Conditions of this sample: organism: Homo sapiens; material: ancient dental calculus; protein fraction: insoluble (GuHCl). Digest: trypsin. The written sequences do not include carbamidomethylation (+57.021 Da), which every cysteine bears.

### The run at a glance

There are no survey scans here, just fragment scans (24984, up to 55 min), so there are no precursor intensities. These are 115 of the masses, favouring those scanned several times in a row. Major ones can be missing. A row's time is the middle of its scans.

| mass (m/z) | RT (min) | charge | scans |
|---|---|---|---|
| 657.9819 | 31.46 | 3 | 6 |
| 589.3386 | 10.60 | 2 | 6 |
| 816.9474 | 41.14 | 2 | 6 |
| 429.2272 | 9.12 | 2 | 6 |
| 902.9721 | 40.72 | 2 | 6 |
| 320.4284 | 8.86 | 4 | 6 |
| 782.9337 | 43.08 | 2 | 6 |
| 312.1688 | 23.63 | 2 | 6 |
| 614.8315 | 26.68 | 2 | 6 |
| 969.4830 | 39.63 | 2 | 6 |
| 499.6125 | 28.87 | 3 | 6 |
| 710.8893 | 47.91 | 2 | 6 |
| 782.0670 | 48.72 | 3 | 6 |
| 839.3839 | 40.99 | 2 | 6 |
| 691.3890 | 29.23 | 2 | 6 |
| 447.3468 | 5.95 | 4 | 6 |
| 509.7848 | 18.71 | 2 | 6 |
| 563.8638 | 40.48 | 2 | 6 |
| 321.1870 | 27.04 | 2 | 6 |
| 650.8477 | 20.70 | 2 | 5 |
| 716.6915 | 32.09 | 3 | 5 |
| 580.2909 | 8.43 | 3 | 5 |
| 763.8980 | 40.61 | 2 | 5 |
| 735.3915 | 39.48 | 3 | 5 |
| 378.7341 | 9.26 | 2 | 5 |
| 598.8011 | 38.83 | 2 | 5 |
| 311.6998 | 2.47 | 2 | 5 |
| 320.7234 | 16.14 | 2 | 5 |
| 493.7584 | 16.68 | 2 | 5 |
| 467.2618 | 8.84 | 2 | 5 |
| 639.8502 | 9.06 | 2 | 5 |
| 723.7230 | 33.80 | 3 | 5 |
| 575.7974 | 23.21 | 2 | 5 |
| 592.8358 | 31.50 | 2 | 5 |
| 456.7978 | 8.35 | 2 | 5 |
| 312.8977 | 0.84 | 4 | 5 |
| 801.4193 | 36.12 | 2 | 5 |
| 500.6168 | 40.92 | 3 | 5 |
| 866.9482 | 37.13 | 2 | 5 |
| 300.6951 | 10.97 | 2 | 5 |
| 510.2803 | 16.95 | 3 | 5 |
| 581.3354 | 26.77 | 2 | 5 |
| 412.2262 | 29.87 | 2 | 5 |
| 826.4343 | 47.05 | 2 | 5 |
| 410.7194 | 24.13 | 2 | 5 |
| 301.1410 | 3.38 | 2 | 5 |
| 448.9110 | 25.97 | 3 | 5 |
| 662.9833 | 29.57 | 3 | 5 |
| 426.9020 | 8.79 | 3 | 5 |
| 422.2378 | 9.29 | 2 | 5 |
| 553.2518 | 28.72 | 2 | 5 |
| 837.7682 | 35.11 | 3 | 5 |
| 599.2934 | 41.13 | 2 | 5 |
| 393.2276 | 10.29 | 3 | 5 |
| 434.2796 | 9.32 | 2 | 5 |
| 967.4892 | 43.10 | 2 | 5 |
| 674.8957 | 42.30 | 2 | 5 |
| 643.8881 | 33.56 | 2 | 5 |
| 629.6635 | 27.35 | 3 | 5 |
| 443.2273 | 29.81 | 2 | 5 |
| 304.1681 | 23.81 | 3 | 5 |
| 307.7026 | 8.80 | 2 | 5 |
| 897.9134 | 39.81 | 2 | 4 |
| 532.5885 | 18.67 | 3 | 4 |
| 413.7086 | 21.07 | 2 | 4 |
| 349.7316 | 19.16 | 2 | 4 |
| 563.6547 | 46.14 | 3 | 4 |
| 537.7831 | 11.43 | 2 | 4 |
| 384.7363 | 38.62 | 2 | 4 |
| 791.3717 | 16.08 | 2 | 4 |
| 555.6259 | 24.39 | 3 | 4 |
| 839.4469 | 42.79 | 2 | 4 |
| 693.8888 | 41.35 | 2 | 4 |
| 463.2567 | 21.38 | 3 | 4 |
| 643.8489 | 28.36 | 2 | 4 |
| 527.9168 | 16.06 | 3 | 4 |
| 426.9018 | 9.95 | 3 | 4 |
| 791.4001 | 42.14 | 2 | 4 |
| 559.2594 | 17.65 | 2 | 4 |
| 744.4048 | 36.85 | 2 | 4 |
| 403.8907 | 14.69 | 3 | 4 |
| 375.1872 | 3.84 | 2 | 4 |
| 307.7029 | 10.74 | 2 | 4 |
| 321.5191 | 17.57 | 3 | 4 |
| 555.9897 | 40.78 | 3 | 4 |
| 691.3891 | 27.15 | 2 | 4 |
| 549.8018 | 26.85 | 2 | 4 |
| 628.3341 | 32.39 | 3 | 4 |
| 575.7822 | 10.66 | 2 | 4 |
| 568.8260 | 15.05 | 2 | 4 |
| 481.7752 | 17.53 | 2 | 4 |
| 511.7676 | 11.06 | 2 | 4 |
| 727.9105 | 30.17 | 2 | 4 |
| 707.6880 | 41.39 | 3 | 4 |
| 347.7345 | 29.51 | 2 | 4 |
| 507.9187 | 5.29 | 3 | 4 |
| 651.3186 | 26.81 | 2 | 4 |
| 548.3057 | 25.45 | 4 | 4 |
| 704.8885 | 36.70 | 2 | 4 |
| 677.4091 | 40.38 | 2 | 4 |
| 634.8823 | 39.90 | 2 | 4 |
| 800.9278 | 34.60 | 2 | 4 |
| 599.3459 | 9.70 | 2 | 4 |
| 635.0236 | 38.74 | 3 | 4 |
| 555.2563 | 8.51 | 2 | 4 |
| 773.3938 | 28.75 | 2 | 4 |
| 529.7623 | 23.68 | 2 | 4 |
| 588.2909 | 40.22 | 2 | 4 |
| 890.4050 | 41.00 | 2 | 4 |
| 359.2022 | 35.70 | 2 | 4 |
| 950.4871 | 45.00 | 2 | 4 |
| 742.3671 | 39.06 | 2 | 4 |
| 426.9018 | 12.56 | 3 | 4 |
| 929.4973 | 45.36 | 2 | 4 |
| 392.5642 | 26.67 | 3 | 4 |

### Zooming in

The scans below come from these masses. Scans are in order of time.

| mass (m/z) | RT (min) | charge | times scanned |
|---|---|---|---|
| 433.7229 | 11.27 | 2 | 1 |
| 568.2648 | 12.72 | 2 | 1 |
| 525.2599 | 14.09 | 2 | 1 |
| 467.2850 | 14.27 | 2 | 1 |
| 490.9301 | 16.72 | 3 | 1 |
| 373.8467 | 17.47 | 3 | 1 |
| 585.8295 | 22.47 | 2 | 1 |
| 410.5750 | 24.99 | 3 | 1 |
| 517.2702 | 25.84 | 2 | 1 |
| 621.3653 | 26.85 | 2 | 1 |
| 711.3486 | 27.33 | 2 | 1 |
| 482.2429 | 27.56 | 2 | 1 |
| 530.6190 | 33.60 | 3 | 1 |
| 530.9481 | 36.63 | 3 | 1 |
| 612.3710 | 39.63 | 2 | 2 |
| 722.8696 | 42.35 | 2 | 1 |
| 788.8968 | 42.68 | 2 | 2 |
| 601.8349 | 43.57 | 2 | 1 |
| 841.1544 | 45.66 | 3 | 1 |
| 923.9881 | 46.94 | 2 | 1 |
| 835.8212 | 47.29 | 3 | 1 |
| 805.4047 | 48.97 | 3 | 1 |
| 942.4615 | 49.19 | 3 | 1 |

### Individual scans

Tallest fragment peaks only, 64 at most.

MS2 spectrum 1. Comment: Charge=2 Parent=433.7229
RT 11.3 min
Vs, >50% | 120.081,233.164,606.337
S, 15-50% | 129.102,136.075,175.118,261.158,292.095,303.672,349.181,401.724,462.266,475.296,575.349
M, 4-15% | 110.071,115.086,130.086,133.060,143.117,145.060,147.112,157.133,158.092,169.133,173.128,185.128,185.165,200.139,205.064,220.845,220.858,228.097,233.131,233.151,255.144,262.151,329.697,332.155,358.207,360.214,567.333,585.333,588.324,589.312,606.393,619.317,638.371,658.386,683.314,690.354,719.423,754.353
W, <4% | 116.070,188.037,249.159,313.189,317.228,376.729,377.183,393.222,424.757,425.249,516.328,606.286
Proposed peptide: SGM[+15.9949]ILSSR
Estimated probability: 99%
Peak identities:
m/z 145.060: b2
m/z 158.092: y1-NH3
m/z 175.118: y1
m/z 228.097: b3-CH4SO
m/z 262.151: y2
m/z 292.095: b3
m/z 332.155: y3-NH3
m/z 349.181: y3
m/z 401.724: p-CH4SO 2+
m/z 462.266: y4
m/z 575.349: y5
m/z 658.386: y6-CH4SO

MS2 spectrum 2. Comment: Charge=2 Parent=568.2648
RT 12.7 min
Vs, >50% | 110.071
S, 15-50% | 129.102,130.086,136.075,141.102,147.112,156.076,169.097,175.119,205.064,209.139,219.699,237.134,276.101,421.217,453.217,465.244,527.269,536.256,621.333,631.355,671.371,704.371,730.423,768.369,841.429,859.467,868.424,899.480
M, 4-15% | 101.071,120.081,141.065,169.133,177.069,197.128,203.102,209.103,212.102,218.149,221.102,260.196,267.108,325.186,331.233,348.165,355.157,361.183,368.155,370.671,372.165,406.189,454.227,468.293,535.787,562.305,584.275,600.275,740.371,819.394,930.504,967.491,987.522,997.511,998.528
Proposed peptide: TEHM[+15.9949]FLGER
Estimated probability: 99%
Peak identities:
m/z 110.071: immonium H
m/z 120.081: immonium F
m/z 175.119: y1
m/z 203.102: a2
m/z 361.183: y3
m/z 368.155: b3
m/z 421.217: y7-CH4SO 2+
m/z 453.217: y7 2+
m/z 621.333: y5
m/z 704.371: y6-CH4SO
m/z 768.369: y6
m/z 841.429: y7-CH4SO

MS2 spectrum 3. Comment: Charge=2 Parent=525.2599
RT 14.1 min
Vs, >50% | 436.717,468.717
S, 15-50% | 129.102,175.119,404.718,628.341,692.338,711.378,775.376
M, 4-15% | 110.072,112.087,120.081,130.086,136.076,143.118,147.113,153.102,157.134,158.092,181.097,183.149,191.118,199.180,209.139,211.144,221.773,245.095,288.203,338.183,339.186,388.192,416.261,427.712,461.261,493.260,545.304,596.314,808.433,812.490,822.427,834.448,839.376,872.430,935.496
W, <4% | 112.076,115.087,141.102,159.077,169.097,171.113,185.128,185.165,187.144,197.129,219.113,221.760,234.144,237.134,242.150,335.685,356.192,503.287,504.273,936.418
Proposed peptide: LPM[+15.9949]M[+15.9949]EQIR
Estimated probability: 99%
Peak identities:
m/z 112.087: immonium R-NH3
m/z 158.092: y1-NH3
m/z 175.119: y1
m/z 183.149: a2
m/z 211.144: b2
m/z 288.203: y2
m/z 416.261: y3
m/z 436.717: y7-CH4SO 2+
m/z 468.717: y7 2+
m/z 493.260: p-CH4SO 2+
m/z 545.304: y4
m/z 628.341: y5-CH4SO
m/z 692.338: y5
m/z 775.376: y6-CH4SO
m/z 839.376: y6
m/z 872.430: y7-CH4SO

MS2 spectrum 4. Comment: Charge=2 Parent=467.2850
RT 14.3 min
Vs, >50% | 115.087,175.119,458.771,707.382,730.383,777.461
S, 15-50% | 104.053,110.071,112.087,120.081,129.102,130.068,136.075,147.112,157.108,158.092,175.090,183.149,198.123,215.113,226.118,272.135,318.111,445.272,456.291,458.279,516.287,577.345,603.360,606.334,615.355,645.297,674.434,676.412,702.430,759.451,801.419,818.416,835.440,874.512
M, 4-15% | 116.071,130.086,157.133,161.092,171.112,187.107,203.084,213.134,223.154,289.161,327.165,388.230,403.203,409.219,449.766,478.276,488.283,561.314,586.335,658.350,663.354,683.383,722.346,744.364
Proposed peptide: RTVVFVGR
Estimated probability: 99%
Peak identities:
m/z 112.087: immonium R-NH3
m/z 120.081: immonium F
m/z 157.108: y1-H2O
m/z 158.092: y1-NH3
m/z 175.119: y1
m/z 215.113: y2-NH3
m/z 456.291: b4
m/z 458.279: p-H2O 2+
m/z 458.771: p-NH3 2+
m/z 478.276: y4
m/z 577.345: y5
m/z 586.335: b5-NH3
m/z 603.360: b5
m/z 674.434: a6
m/z 676.412: y6
m/z 702.430: b6
m/z 759.451: b7
m/z 777.461: y7

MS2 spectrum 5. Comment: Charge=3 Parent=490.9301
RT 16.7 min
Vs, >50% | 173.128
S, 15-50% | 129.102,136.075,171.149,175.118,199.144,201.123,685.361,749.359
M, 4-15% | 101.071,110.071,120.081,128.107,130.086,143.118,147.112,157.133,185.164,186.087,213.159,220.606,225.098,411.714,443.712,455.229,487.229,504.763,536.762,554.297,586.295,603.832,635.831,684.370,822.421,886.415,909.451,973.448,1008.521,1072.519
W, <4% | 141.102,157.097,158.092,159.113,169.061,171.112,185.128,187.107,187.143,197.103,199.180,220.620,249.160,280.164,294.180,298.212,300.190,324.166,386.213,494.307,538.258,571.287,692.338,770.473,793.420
Proposed peptide: TVVVVSHGLEQM[+15.9949]R
Estimated probability: 99%
Peak identities:
m/z 101.071: immonium Q
m/z 110.071: immonium H
m/z 143.118: internal GL-CO
m/z 158.092: y1-NH3
m/z 159.113: internal VS-CO
m/z 171.112: internal GL
m/z 171.149: internal VV-CO
m/z 173.128: a2
m/z 175.118: y1
m/z 187.107: internal VS
m/z 197.103: internal SH-CO
m/z 199.144: internal VV
m/z 201.123: b2
m/z 225.098: internal SH
m/z 298.212: internal VVV
m/z 300.190: b3
m/z 324.166: internal VSH
m/z 386.213: y3-CH4SO
m/z 411.714: y7-CH4SO 2+
m/z 443.712: y7 2+
m/z 455.229: y8-CH4SO 2+
m/z 487.229: y8 2+
m/z 504.763: y9-CH4SO 2+
m/z 536.762: y9 2+
m/z 554.297: y10-CH4SO 2+
m/z 586.295: y10 2+
m/z 603.832: y11-CH4SO 2+
m/z 635.831: y11 2+
m/z 685.361: y12 2+
m/z 692.338: y5
m/z 749.359: y6
m/z 822.421: y7-CH4SO
m/z 886.415: y7
m/z 909.451: y8-CH4SO
m/z 973.448: y8
m/z 1008.521: y9-CH4SO
m/z 1072.519: y9

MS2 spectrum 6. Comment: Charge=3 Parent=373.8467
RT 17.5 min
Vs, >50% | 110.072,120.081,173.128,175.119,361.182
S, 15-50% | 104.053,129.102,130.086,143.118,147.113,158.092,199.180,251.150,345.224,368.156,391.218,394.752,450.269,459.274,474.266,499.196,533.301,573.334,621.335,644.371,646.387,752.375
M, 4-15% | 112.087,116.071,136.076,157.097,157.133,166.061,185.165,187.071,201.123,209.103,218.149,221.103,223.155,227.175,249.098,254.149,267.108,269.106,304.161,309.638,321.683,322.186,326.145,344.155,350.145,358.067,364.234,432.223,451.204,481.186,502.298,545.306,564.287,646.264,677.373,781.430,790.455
Compared with scan 2, this peptide measures about 16.00 Da lighter. The peaks in common include scan 2's b3, y1, y3 and y5. Moved by the same mass: scan 2's y6 to 752.375.
Proposed peptide: TEHMFLGER
Estimated probability: 99%
Peak identities:
m/z 104.053: immonium M
m/z 110.072: immonium H
m/z 112.087: immonium R-NH3
m/z 120.081: immonium F
m/z 158.092: y1-NH3
m/z 175.119: y1
m/z 187.071: internal GE
m/z 249.098: internal EH-H2O
m/z 267.108: internal EH
m/z 269.106: internal HM
m/z 304.161: y2
m/z 344.155: y3-NH3
m/z 350.145: b3-H2O
m/z 361.182: y3
m/z 368.156: b3
m/z 474.266: y4
m/z 481.186: b4-H2O
m/z 499.196: b4
m/z 621.335: y5
m/z 646.264: b5
m/z 752.375: y6

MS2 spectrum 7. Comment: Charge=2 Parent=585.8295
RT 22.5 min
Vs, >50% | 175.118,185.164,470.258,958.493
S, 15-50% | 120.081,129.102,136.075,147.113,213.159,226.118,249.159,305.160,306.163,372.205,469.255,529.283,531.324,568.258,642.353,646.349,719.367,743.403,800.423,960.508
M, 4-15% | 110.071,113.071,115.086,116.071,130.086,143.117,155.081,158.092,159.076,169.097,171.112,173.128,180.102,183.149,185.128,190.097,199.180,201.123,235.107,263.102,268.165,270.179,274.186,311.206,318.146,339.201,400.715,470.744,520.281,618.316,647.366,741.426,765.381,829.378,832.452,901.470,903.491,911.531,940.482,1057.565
Proposed peptide: LPGALTQSEVR
Estimated probability: 99%
Peak identities:
m/z 158.092: y1-NH3
m/z 175.118: y1
m/z 183.149: a2
m/z 226.118: internal PGA
m/z 268.165: b3
m/z 274.186: y2
m/z 311.206: a4
m/z 339.201: b4
m/z 520.281: y10-H2O 2+
m/z 529.283: y10 2+
m/z 618.316: y5
m/z 719.367: y6
m/z 832.452: y7
m/z 903.491: y8
m/z 960.508: y9
m/z 1057.565: y10

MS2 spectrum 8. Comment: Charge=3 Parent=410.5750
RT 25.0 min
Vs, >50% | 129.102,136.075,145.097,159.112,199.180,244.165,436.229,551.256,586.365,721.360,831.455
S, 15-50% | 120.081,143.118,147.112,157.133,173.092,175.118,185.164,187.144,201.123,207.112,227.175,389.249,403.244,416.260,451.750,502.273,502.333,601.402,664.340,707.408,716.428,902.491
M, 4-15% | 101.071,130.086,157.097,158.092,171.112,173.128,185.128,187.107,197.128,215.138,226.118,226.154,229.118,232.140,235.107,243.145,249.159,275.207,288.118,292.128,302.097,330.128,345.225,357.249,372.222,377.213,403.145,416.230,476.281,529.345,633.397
Proposed peptide: LLTADDVLNKK
Estimated probability: 99%
Peak identities:
m/z 129.102: y1-H2O
m/z 130.086: y1-NH3
m/z 147.112: y1
m/z 199.180: a2
m/z 227.175: b2
m/z 275.207: y2
m/z 288.118: internal TAD
m/z 302.097: internal ADD
m/z 330.128: internal DDV
m/z 372.222: y3-NH3
m/z 389.249: y3
m/z 403.145: internal TADD
m/z 416.230: y7 2+
m/z 451.750: y8 2+
m/z 502.273: y9 2+
m/z 502.333: y4
m/z 601.402: y5
m/z 716.428: y6
m/z 831.455: y7
m/z 902.491: y8

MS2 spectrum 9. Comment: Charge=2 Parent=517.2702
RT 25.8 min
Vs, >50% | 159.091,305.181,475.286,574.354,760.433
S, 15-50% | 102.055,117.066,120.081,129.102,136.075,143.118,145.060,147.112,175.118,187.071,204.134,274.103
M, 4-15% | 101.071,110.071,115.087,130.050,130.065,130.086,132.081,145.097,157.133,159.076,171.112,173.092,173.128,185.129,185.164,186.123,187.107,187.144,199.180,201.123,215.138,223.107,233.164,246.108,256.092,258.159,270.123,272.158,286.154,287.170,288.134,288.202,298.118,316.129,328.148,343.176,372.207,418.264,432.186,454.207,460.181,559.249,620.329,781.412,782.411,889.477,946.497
Proposed peptide: SGEWVGITGK
Estimated probability: 99%
Peak identities:
m/z 102.055: immonium E
m/z 117.066: a2
m/z 129.102: y1-H2O
m/z 130.086: y1-NH3
m/z 143.118: internal GI-CO
m/z 145.060: b2
m/z 147.112: y1
m/z 159.076: internal TG
m/z 159.091: immonium W
m/z 171.112: internal GI
m/z 186.123: y2-H2O
m/z 187.071: internal GE
m/z 187.107: y2-NH3
m/z 187.144: internal IT-CO
m/z 204.134: y2
m/z 215.138: internal IT
m/z 246.108: a3
m/z 256.092: b3-H2O
m/z 258.159: internal WV-CO
m/z 272.158: internal GIT
m/z 274.103: b3
m/z 286.154: internal WV
m/z 287.170: y3-H2O
m/z 288.134: internal EW-CO
m/z 298.118: internal EW-H2O
m/z 305.181: y3
m/z 316.129: internal EW
m/z 343.176: internal WVG
m/z 372.207: y7-NH3 2+
m/z 418.264: y4
m/z 432.186: a4
m/z 460.181: b4
m/z 475.286: y5
m/z 559.249: b5
m/z 574.354: y6
m/z 760.433: y7
m/z 889.477: y8
m/z 946.497: y9

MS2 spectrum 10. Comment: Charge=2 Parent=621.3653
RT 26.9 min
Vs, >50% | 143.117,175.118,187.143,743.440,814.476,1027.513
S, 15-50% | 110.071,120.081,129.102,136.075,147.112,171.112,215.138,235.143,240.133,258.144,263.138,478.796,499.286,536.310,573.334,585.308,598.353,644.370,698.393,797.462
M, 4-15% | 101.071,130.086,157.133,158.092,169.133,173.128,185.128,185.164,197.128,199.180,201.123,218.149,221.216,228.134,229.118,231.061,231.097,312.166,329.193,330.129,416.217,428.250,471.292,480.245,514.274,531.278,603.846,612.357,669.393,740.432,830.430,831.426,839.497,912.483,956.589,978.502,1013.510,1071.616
Proposed peptide: GIDK[+14.0157]AVAAVVER
Estimated probability: 90%
Peak identities:
m/z 143.117: a2
m/z 158.092: y1-NH3
m/z 171.112: b2
m/z 175.118: y1
m/z 201.123: internal ID-CO
m/z 229.118: internal ID
m/z 258.144: a3
m/z 428.250: b4
m/z 471.292: a5
m/z 478.796: y9 2+
m/z 499.286: b5
m/z 536.310: y10 2+
m/z 573.334: y5
m/z 598.353: b6
m/z 612.357: p-H2O 2+
m/z 644.370: y6
m/z 669.393: b7
m/z 740.432: b8
m/z 743.440: y7
m/z 814.476: y8
m/z 839.497: b9
m/z 956.589: y9
m/z 1071.616: y10

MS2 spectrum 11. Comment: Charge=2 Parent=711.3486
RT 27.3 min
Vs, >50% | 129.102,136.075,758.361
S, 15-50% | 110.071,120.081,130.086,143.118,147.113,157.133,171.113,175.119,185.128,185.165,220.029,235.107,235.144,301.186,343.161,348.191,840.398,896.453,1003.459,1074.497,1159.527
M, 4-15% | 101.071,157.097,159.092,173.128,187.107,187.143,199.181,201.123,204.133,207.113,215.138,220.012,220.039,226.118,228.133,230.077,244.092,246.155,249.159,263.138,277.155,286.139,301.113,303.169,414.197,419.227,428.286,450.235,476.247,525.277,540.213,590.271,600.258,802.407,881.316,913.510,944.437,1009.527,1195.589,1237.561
Proposed peptide: ALYAYQ[+0.9840]WSHPGK
Estimated probability: 98%
Peak identities:
m/z 110.071: immonium H
m/z 129.102: y1-H2O
m/z 130.086: y1-NH3
m/z 136.075: immonium Y
m/z 147.113: y1
m/z 157.133: a2
m/z 159.092: immonium W
m/z 185.128: b2
m/z 187.107: y2-NH3
m/z 204.133: y2
m/z 301.186: y3
m/z 348.191: b3
m/z 419.227: b4
m/z 525.277: y5
m/z 840.398: y7
m/z 1003.459: y8
m/z 1074.497: y9
m/z 1237.561: y10

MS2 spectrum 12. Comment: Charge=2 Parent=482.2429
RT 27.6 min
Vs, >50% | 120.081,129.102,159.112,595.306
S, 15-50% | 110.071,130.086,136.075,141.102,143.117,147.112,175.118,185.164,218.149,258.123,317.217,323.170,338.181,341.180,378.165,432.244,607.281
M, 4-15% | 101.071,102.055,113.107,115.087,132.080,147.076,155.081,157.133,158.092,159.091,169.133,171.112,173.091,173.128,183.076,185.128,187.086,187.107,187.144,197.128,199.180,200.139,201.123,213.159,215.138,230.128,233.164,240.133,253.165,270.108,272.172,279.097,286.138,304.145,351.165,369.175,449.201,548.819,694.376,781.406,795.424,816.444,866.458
Proposed peptide: [-17.0265]-QASVYDVAK
Estimated probability: 99%
Peak identities:
m/z 101.071: immonium Q
m/z 129.102: y1-H2O
m/z 130.086: y1-NH3
m/z 136.075: immonium Y
m/z 147.112: y1
m/z 155.081: a2
m/z 183.076: b2
m/z 200.139: y2-H2O
m/z 201.123: y2-NH3
m/z 218.149: y2
m/z 270.108: b3
m/z 286.138: internal DVA
m/z 317.217: y3
m/z 341.180: a4
m/z 351.165: b4-H2O
m/z 369.175: b4
m/z 378.165: internal VYD
m/z 432.244: y4
m/z 449.201: internal YDVA
m/z 595.306: y5
m/z 694.376: y6
m/z 781.406: y7

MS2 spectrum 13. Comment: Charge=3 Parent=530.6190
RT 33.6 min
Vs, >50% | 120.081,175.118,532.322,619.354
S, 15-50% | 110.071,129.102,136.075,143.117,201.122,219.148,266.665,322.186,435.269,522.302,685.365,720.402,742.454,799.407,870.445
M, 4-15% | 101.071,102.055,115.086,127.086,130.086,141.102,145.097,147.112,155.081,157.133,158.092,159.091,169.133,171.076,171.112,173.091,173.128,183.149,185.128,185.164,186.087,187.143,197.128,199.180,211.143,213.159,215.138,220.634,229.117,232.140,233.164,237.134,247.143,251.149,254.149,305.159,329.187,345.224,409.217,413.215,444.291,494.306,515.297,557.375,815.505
Proposed peptide: ATVHLYNATSPLFR
Estimated probability: 99%
Peak identities:
m/z 110.071: immonium H
m/z 120.081: immonium F
m/z 136.075: immonium Y
m/z 145.097: a2
m/z 155.081: b2-H2O
m/z 158.092: y1-NH3
m/z 173.091: b2
m/z 173.128: internal TV-CO
m/z 175.118: y1
m/z 183.149: internal PL-CO
m/z 186.087: internal NA
m/z 201.122: internal TV
m/z 211.143: internal PL
m/z 237.134: internal VH
m/z 251.149: internal HL
m/z 254.149: b3-H2O
m/z 266.665: y4 2+
m/z 305.159: y2-NH3
m/z 322.186: y2
m/z 409.217: b4
m/z 435.269: y3
m/z 494.306: a5
m/z 515.297: y4-NH3
m/z 522.302: b5
m/z 532.322: y4
m/z 619.354: y5
m/z 685.365: b6
m/z 720.402: y6
m/z 799.407: b7
m/z 870.445: b8

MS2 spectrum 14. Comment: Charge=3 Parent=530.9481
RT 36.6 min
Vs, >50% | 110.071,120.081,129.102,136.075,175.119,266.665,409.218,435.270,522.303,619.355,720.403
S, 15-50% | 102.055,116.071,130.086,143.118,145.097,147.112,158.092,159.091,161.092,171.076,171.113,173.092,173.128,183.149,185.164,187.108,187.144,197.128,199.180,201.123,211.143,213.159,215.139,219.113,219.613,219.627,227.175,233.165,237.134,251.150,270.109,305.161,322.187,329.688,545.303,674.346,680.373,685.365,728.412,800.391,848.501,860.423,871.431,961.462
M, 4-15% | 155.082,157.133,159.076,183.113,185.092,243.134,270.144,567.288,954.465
Compared with scan 13, this peptide measures about 0.99 Da heavier. The peaks in common include that scan's b5, b6, y1, y2, y3, y4 2+, y5 and y6. Shifted by that mass: scan 13's b7 to 800.391, b8 to 871.431.
Proposed peptide: ATVHLYN[+0.9840]ATSPLFR
Estimated probability: 99%
Peak identities:
m/z 110.071: immonium H
m/z 120.081: immonium F
m/z 136.075: immonium Y
m/z 145.097: a2
m/z 155.082: b2-H2O
m/z 158.092: y1-NH3
m/z 173.092: b2
m/z 173.128: internal TV-CO
m/z 175.119: y1
m/z 183.113: internal TV-H2O
m/z 183.149: internal PL-CO
m/z 185.092: internal SP
m/z 201.123: internal TV
m/z 211.143: internal PL
m/z 237.134: internal VH
m/z 251.150: internal HL
m/z 266.665: y4 2+
m/z 305.161: y2-NH3
m/z 322.187: y2
m/z 409.218: b4
m/z 435.270: y3
m/z 522.303: b5
m/z 619.355: y5
m/z 685.365: b6
m/z 720.403: y6
m/z 800.391: b7
m/z 871.431: b8
m/z 954.465: b9-H2O

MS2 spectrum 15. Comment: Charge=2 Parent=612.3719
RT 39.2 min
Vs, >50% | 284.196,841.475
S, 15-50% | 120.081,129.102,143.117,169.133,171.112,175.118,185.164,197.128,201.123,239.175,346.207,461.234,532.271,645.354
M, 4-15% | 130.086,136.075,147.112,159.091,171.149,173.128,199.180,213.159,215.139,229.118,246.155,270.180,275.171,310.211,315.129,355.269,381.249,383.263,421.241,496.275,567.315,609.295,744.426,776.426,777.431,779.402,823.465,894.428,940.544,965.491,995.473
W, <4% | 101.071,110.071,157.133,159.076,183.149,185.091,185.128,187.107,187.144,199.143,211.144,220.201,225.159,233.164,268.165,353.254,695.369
Proposed peptide: GLLVPVIAN[+0.9840]AGAK
Estimated probability: 99%
Peak identities:
m/z 129.102: y1-H2O
m/z 130.086: y1-NH3
m/z 143.117: a2
m/z 147.112: y1
m/z 157.133: internal IA-CO
m/z 169.133: internal VP-CO
m/z 171.112: b2
m/z 185.128: internal IA
m/z 185.164: internal LV-CO
m/z 197.128: internal VP
m/z 201.123: y2-NH3
m/z 213.159: internal LV
m/z 275.171: y3
m/z 284.196: b3
m/z 310.211: internal LVP
m/z 315.129: internal AN[+0.9840]AG
m/z 346.207: y4
m/z 355.269: a4
m/z 381.249: internal PVIA
m/z 383.263: b4
m/z 421.241: y9 2+
m/z 461.234: y5
m/z 496.275: internal PVIAN[+0.9840]
m/z 532.271: y6
m/z 567.315: internal PVIAN[+0.9840]A
m/z 645.354: y7
m/z 744.426: y8
m/z 841.475: y9
m/z 940.544: y10

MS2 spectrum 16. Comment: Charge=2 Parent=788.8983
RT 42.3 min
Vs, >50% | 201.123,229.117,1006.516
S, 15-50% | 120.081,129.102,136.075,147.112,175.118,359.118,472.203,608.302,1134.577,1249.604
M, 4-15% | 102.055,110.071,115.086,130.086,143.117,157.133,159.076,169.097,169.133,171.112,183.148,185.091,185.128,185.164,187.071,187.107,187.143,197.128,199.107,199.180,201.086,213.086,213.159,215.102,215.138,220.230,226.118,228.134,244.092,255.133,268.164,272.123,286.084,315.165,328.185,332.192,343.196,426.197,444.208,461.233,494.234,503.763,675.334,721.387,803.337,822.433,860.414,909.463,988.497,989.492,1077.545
Proposed peptide: DLVDGAPSTIFENAK
Estimated probability: 99%
Peak identities:
m/z 102.055: immonium E
m/z 120.081: immonium F
m/z 129.102: y1-H2O
m/z 130.086: y1-NH3
m/z 147.112: y1
m/z 169.097: internal AP
m/z 185.091: internal PS
m/z 185.164: internal LV-CO
m/z 187.107: internal VD-CO
m/z 187.143: internal TI-CO
m/z 197.128: internal TI-H2O
m/z 201.123: a2
m/z 213.159: internal LV
m/z 215.102: internal VD
m/z 215.138: internal TI
m/z 226.118: internal GAP
m/z 229.117: b2
m/z 244.092: internal EN
m/z 272.123: internal VDG
m/z 315.165: y3-NH3
m/z 328.185: b3
m/z 332.192: y3
m/z 444.208: y4-NH3
m/z 461.233: y4
m/z 503.763: y9 2+
m/z 608.302: y5
m/z 675.334: internal PSTIFE
m/z 721.387: y6
m/z 822.433: y7
m/z 909.463: y8
m/z 989.492: y9-NH3
m/z 1006.516: y9
m/z 1077.545: y10
m/z 1134.577: y11
m/z 1249.604: y12

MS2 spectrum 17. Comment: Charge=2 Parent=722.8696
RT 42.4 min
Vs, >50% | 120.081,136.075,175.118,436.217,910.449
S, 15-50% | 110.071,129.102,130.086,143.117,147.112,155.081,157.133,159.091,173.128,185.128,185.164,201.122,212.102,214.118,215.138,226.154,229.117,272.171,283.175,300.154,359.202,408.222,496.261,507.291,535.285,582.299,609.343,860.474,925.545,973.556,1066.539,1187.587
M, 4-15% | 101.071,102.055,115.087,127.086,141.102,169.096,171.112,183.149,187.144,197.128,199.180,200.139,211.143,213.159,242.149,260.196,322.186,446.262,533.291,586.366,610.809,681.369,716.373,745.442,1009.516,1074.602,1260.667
Proposed peptide: [-17.0265]-QLGPGVWDIHSPR
Estimated probability: 99%
Peak identities:
m/z 101.071: immonium Q
m/z 110.071: immonium H
m/z 159.091: immonium W
m/z 175.118: y1
m/z 197.128: a2
m/z 212.102: internal GPG
m/z 272.171: y2
m/z 359.202: y3
m/z 408.222: a5
m/z 436.217: b5
m/z 496.261: y4
m/z 507.291: a6
m/z 535.285: b6
m/z 582.299: y10 2+
m/z 609.343: y5
m/z 610.809: y11 2+
m/z 910.449: y7
m/z 1009.516: y8
m/z 1066.539: y9

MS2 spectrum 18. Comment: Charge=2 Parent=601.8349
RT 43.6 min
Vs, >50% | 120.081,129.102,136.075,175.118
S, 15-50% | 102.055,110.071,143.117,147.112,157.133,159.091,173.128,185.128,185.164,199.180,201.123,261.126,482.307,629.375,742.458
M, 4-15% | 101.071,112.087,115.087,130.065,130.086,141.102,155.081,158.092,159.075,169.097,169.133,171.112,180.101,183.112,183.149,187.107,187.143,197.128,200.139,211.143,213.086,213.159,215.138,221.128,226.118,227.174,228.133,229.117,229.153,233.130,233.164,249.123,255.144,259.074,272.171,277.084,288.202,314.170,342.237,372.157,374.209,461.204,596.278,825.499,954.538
Proposed peptide: ALEM[+15.9949]IFPLPR
Estimated probability: 99%
Peak identities:
m/z 102.055: immonium E
m/z 112.087: immonium R-NH3
m/z 120.081: immonium F
m/z 157.133: a2
m/z 158.092: y1-NH3
m/z 175.118: y1
m/z 185.128: b2
m/z 255.144: y2-NH3
m/z 272.171: y2
m/z 314.170: b3
m/z 461.204: b4
m/z 482.307: y4
m/z 629.375: y5
m/z 742.458: y6
m/z 825.499: y7-CH4SO
m/z 954.538: y8-CH4SO

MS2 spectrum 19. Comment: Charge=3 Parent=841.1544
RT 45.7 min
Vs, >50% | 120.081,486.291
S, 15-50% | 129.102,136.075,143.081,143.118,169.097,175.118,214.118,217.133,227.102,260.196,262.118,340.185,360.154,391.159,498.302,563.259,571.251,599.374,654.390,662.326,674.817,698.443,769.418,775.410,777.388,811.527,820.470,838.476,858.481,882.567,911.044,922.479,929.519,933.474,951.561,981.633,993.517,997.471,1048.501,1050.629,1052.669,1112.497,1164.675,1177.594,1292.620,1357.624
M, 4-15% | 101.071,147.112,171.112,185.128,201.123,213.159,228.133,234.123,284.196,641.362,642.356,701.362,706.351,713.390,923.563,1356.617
Proposed peptide: AAALNM[+15.9949]IPTK[+14.0157]TGAAQAVALVLPELK
Estimated probability: 80%
Peak identities:
m/z 101.071: immonium Q
m/z 129.102: y1-H2O
m/z 143.081: b2
m/z 147.112: y1
m/z 214.118: b3
m/z 260.196: y2
m/z 284.196: internal VAL
m/z 340.185: internal LPE
m/z 486.291: y4
m/z 571.251: b6-NH3
m/z 599.374: y5
m/z 698.443: y6
m/z 701.362: b7
m/z 811.527: y7
m/z 882.567: y8
m/z 911.044: y18 2+
m/z 981.633: y9
m/z 1052.669: y10

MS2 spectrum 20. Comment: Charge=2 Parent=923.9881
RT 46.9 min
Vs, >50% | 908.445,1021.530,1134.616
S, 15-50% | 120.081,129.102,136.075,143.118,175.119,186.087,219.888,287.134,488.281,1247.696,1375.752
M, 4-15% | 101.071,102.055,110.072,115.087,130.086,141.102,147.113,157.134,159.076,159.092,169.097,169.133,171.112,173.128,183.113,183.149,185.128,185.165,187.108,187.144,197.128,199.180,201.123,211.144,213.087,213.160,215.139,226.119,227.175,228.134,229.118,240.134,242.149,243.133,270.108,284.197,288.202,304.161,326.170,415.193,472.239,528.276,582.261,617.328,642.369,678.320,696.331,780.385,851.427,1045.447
Proposed peptide: GQTGQQLLIGAYQ[+0.9840]ALER
Estimated probability: 99%
Peak identities:
m/z 101.071: immonium Q
m/z 102.055: immonium E
m/z 136.075: immonium Y
m/z 143.118: internal IG-CO
m/z 157.134: internal AL-CO
m/z 159.076: internal TG
m/z 171.112: internal IG
m/z 175.119: y1
m/z 185.128: internal AL
m/z 186.087: b2
m/z 199.180: internal LL-CO
m/z 215.139: internal LE-CO
m/z 227.175: internal LL
m/z 242.149: internal QL
m/z 243.133: internal LE
m/z 270.108: b3-NH3
m/z 284.197: internal LIG
m/z 287.134: b3
m/z 304.161: y2
m/z 415.193: internal QTGQ
m/z 488.281: y4
m/z 582.261: b6-H2O
m/z 617.328: y5
m/z 696.331: b7-NH3
m/z 780.385: y6
m/z 851.427: y7
m/z 908.445: y8
m/z 1021.530: y9
m/z 1134.616: y10
m/z 1247.696: y11
m/z 1375.752: y12

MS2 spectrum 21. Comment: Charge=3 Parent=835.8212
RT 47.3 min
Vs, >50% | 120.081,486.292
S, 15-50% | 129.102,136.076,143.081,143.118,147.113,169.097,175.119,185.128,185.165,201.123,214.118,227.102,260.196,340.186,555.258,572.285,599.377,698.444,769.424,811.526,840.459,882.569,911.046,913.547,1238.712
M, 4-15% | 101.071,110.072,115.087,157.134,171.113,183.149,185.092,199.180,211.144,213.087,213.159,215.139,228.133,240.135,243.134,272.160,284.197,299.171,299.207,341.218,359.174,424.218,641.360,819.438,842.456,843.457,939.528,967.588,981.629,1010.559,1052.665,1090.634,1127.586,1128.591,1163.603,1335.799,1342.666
Proposed peptide: AAALNMIPTK[+14.0157]TGAAQAVALVLPELK
Estimated probability: 80%
Peak identities:
m/z 101.071: immonium Q
m/z 115.087: a2
m/z 129.102: y1-H2O
m/z 143.081: b2
m/z 147.113: y1
m/z 214.118: b3
m/z 260.196: y2
m/z 284.197: internal VAL
m/z 299.171: internal ALN
m/z 340.186: internal LPE
m/z 341.218: internal PTK[+14.0157]
m/z 359.174: internal LNM
m/z 424.218: b5-NH3
m/z 486.292: y4
m/z 555.258: b6-NH3
m/z 572.285: b6
m/z 599.377: y5
m/z 698.444: y6
m/z 811.526: y7
m/z 882.569: y8
m/z 911.046: y18 2+
m/z 967.588: y19 2+
m/z 981.629: y9
m/z 1052.665: y10

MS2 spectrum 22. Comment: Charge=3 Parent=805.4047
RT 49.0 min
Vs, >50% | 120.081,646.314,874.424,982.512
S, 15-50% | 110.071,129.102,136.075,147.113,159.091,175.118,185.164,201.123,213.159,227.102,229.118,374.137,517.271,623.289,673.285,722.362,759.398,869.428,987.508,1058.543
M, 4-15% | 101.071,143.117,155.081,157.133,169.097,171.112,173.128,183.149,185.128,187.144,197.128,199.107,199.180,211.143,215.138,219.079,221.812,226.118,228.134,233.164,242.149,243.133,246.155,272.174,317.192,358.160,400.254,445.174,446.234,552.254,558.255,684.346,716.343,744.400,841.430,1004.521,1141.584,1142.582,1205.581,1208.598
Proposed peptide: WDIHAVFLPEM[+15.9949]ALDIEAEAAR at M+1
Estimated probability: 99%
Peak identities:
m/z 110.071: immonium H
m/z 120.081: immonium F
m/z 143.117: internal AV-CO
m/z 157.133: internal AL-CO
m/z 159.091: immonium W
m/z 171.112: internal AV
m/z 175.118: y1
m/z 183.149: internal LP-CO
m/z 185.128: internal AL
m/z 199.107: internal PE-CO
m/z 201.123: internal DI-CO
m/z 211.143: internal LP
m/z 215.138: internal IE-CO
m/z 219.079: internal M[+15.9949]A
m/z 227.102: internal PE
m/z 229.118: internal DI
m/z 243.133: internal IE
m/z 246.155: y2
m/z 317.192: y3
m/z 358.160: internal DIE
m/z 374.137: internal PEM[+15.9949]
m/z 445.174: internal PEM[+15.9949]A
m/z 446.234: y4
m/z 517.271: y5
m/z 552.254: b4
m/z 558.255: internal PEM[+15.9949]AL
m/z 623.289: b5
m/z 646.314: y6
m/z 673.285: internal PEM[+15.9949]ALD
m/z 684.346: y13-CH4SO 2+
m/z 716.343: y13 2+
m/z 722.362: b6
m/z 759.398: y7
m/z 841.430: a7
m/z 869.428: b7
m/z 874.424: y8
m/z 982.512: b8
m/z 987.508: y9
m/z 1058.543: y10
m/z 1141.584: y11-CH4SO
m/z 1142.582: y11-CH4SO isotope
m/z 1205.581: y11
m/z 1208.598: b10

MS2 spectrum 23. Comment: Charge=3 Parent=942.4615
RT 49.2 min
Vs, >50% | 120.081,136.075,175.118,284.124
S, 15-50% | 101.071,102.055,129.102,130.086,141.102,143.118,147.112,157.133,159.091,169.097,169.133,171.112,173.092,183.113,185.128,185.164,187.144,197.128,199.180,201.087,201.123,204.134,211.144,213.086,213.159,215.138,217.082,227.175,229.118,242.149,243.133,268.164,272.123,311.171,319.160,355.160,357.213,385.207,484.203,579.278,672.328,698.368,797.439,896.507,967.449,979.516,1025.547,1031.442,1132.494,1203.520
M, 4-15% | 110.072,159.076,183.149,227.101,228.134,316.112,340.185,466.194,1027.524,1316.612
Proposed peptide: ETRGSGSAGGETIVFGPDAGSSVGTGSSGLK
Estimated probability: 10%
Alternatives: AVDDLAERGVM[+15.9949]AMVEPFISRWSDGR at M+2 - 5%; AVDDLAERGVMAM[+15.9949]VEPFISRWSDGR at M+2 - 5%
Peak identities (best match):
m/z 102.055: a1
m/z 120.081: immonium F
m/z 129.102: y1-H2O
m/z 130.086: y1-NH3
m/z 147.112: y1
m/z 213.086: b2-H2O
m/z 967.449: b21 2+
m/z 979.516: y11

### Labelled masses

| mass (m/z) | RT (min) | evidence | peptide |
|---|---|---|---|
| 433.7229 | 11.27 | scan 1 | SGM[+15.9949]ILSSR |
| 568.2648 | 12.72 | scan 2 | TEHM[+15.9949]FLGER |
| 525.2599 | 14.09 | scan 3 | LPM[+15.9949]M[+15.9949]EQIR |
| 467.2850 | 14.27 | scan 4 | RTVVFVGR |
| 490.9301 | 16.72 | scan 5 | TVVVVSHGLEQM[+15.9949]R |
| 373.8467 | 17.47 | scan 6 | TEHMFLGER |
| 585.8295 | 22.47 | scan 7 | LPGALTQSEVR |
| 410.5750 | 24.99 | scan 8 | LLTADDVLNKK |
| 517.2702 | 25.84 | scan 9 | SGEWVGITGK |
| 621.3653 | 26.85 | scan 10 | GIDK[+14.0157]AVAAVVER |
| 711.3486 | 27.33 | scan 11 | ALYAYQ[+0.9840]WSHPGK |
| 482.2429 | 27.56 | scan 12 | [-17.0265]-QASVYDVAK |
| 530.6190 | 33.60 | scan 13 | ATVHLYNATSPLFR |
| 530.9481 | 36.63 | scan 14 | ATVHLYN[+0.9840]ATSPLFR |
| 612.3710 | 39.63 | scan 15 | GLLVPVIAN[+0.9840]AGAK |
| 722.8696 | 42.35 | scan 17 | [-17.0265]-QLGPGVWDIHSPR |
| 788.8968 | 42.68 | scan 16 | DLVDGAPSTIFENAK |
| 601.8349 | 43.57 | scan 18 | ALEM[+15.9949]IFPLPR |
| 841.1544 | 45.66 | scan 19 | AAALNM[+15.9949]IPTK[+14.0157]TGAAQAVALVLPELK (uncertain) |
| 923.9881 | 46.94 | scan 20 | GQTGQQLLIGAYQ[+0.9840]ALER |
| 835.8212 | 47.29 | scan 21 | AAALNMIPTK[+14.0157]TGAAQAVALVLPELK (uncertain) |
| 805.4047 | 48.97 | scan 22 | WDIHAVFLPEM[+15.9949]ALDIEAEAAR at M+1 |
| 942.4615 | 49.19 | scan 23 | ETRGSGSAGGETIVFGPDAGSSVGTGSSGLK (only a guess) |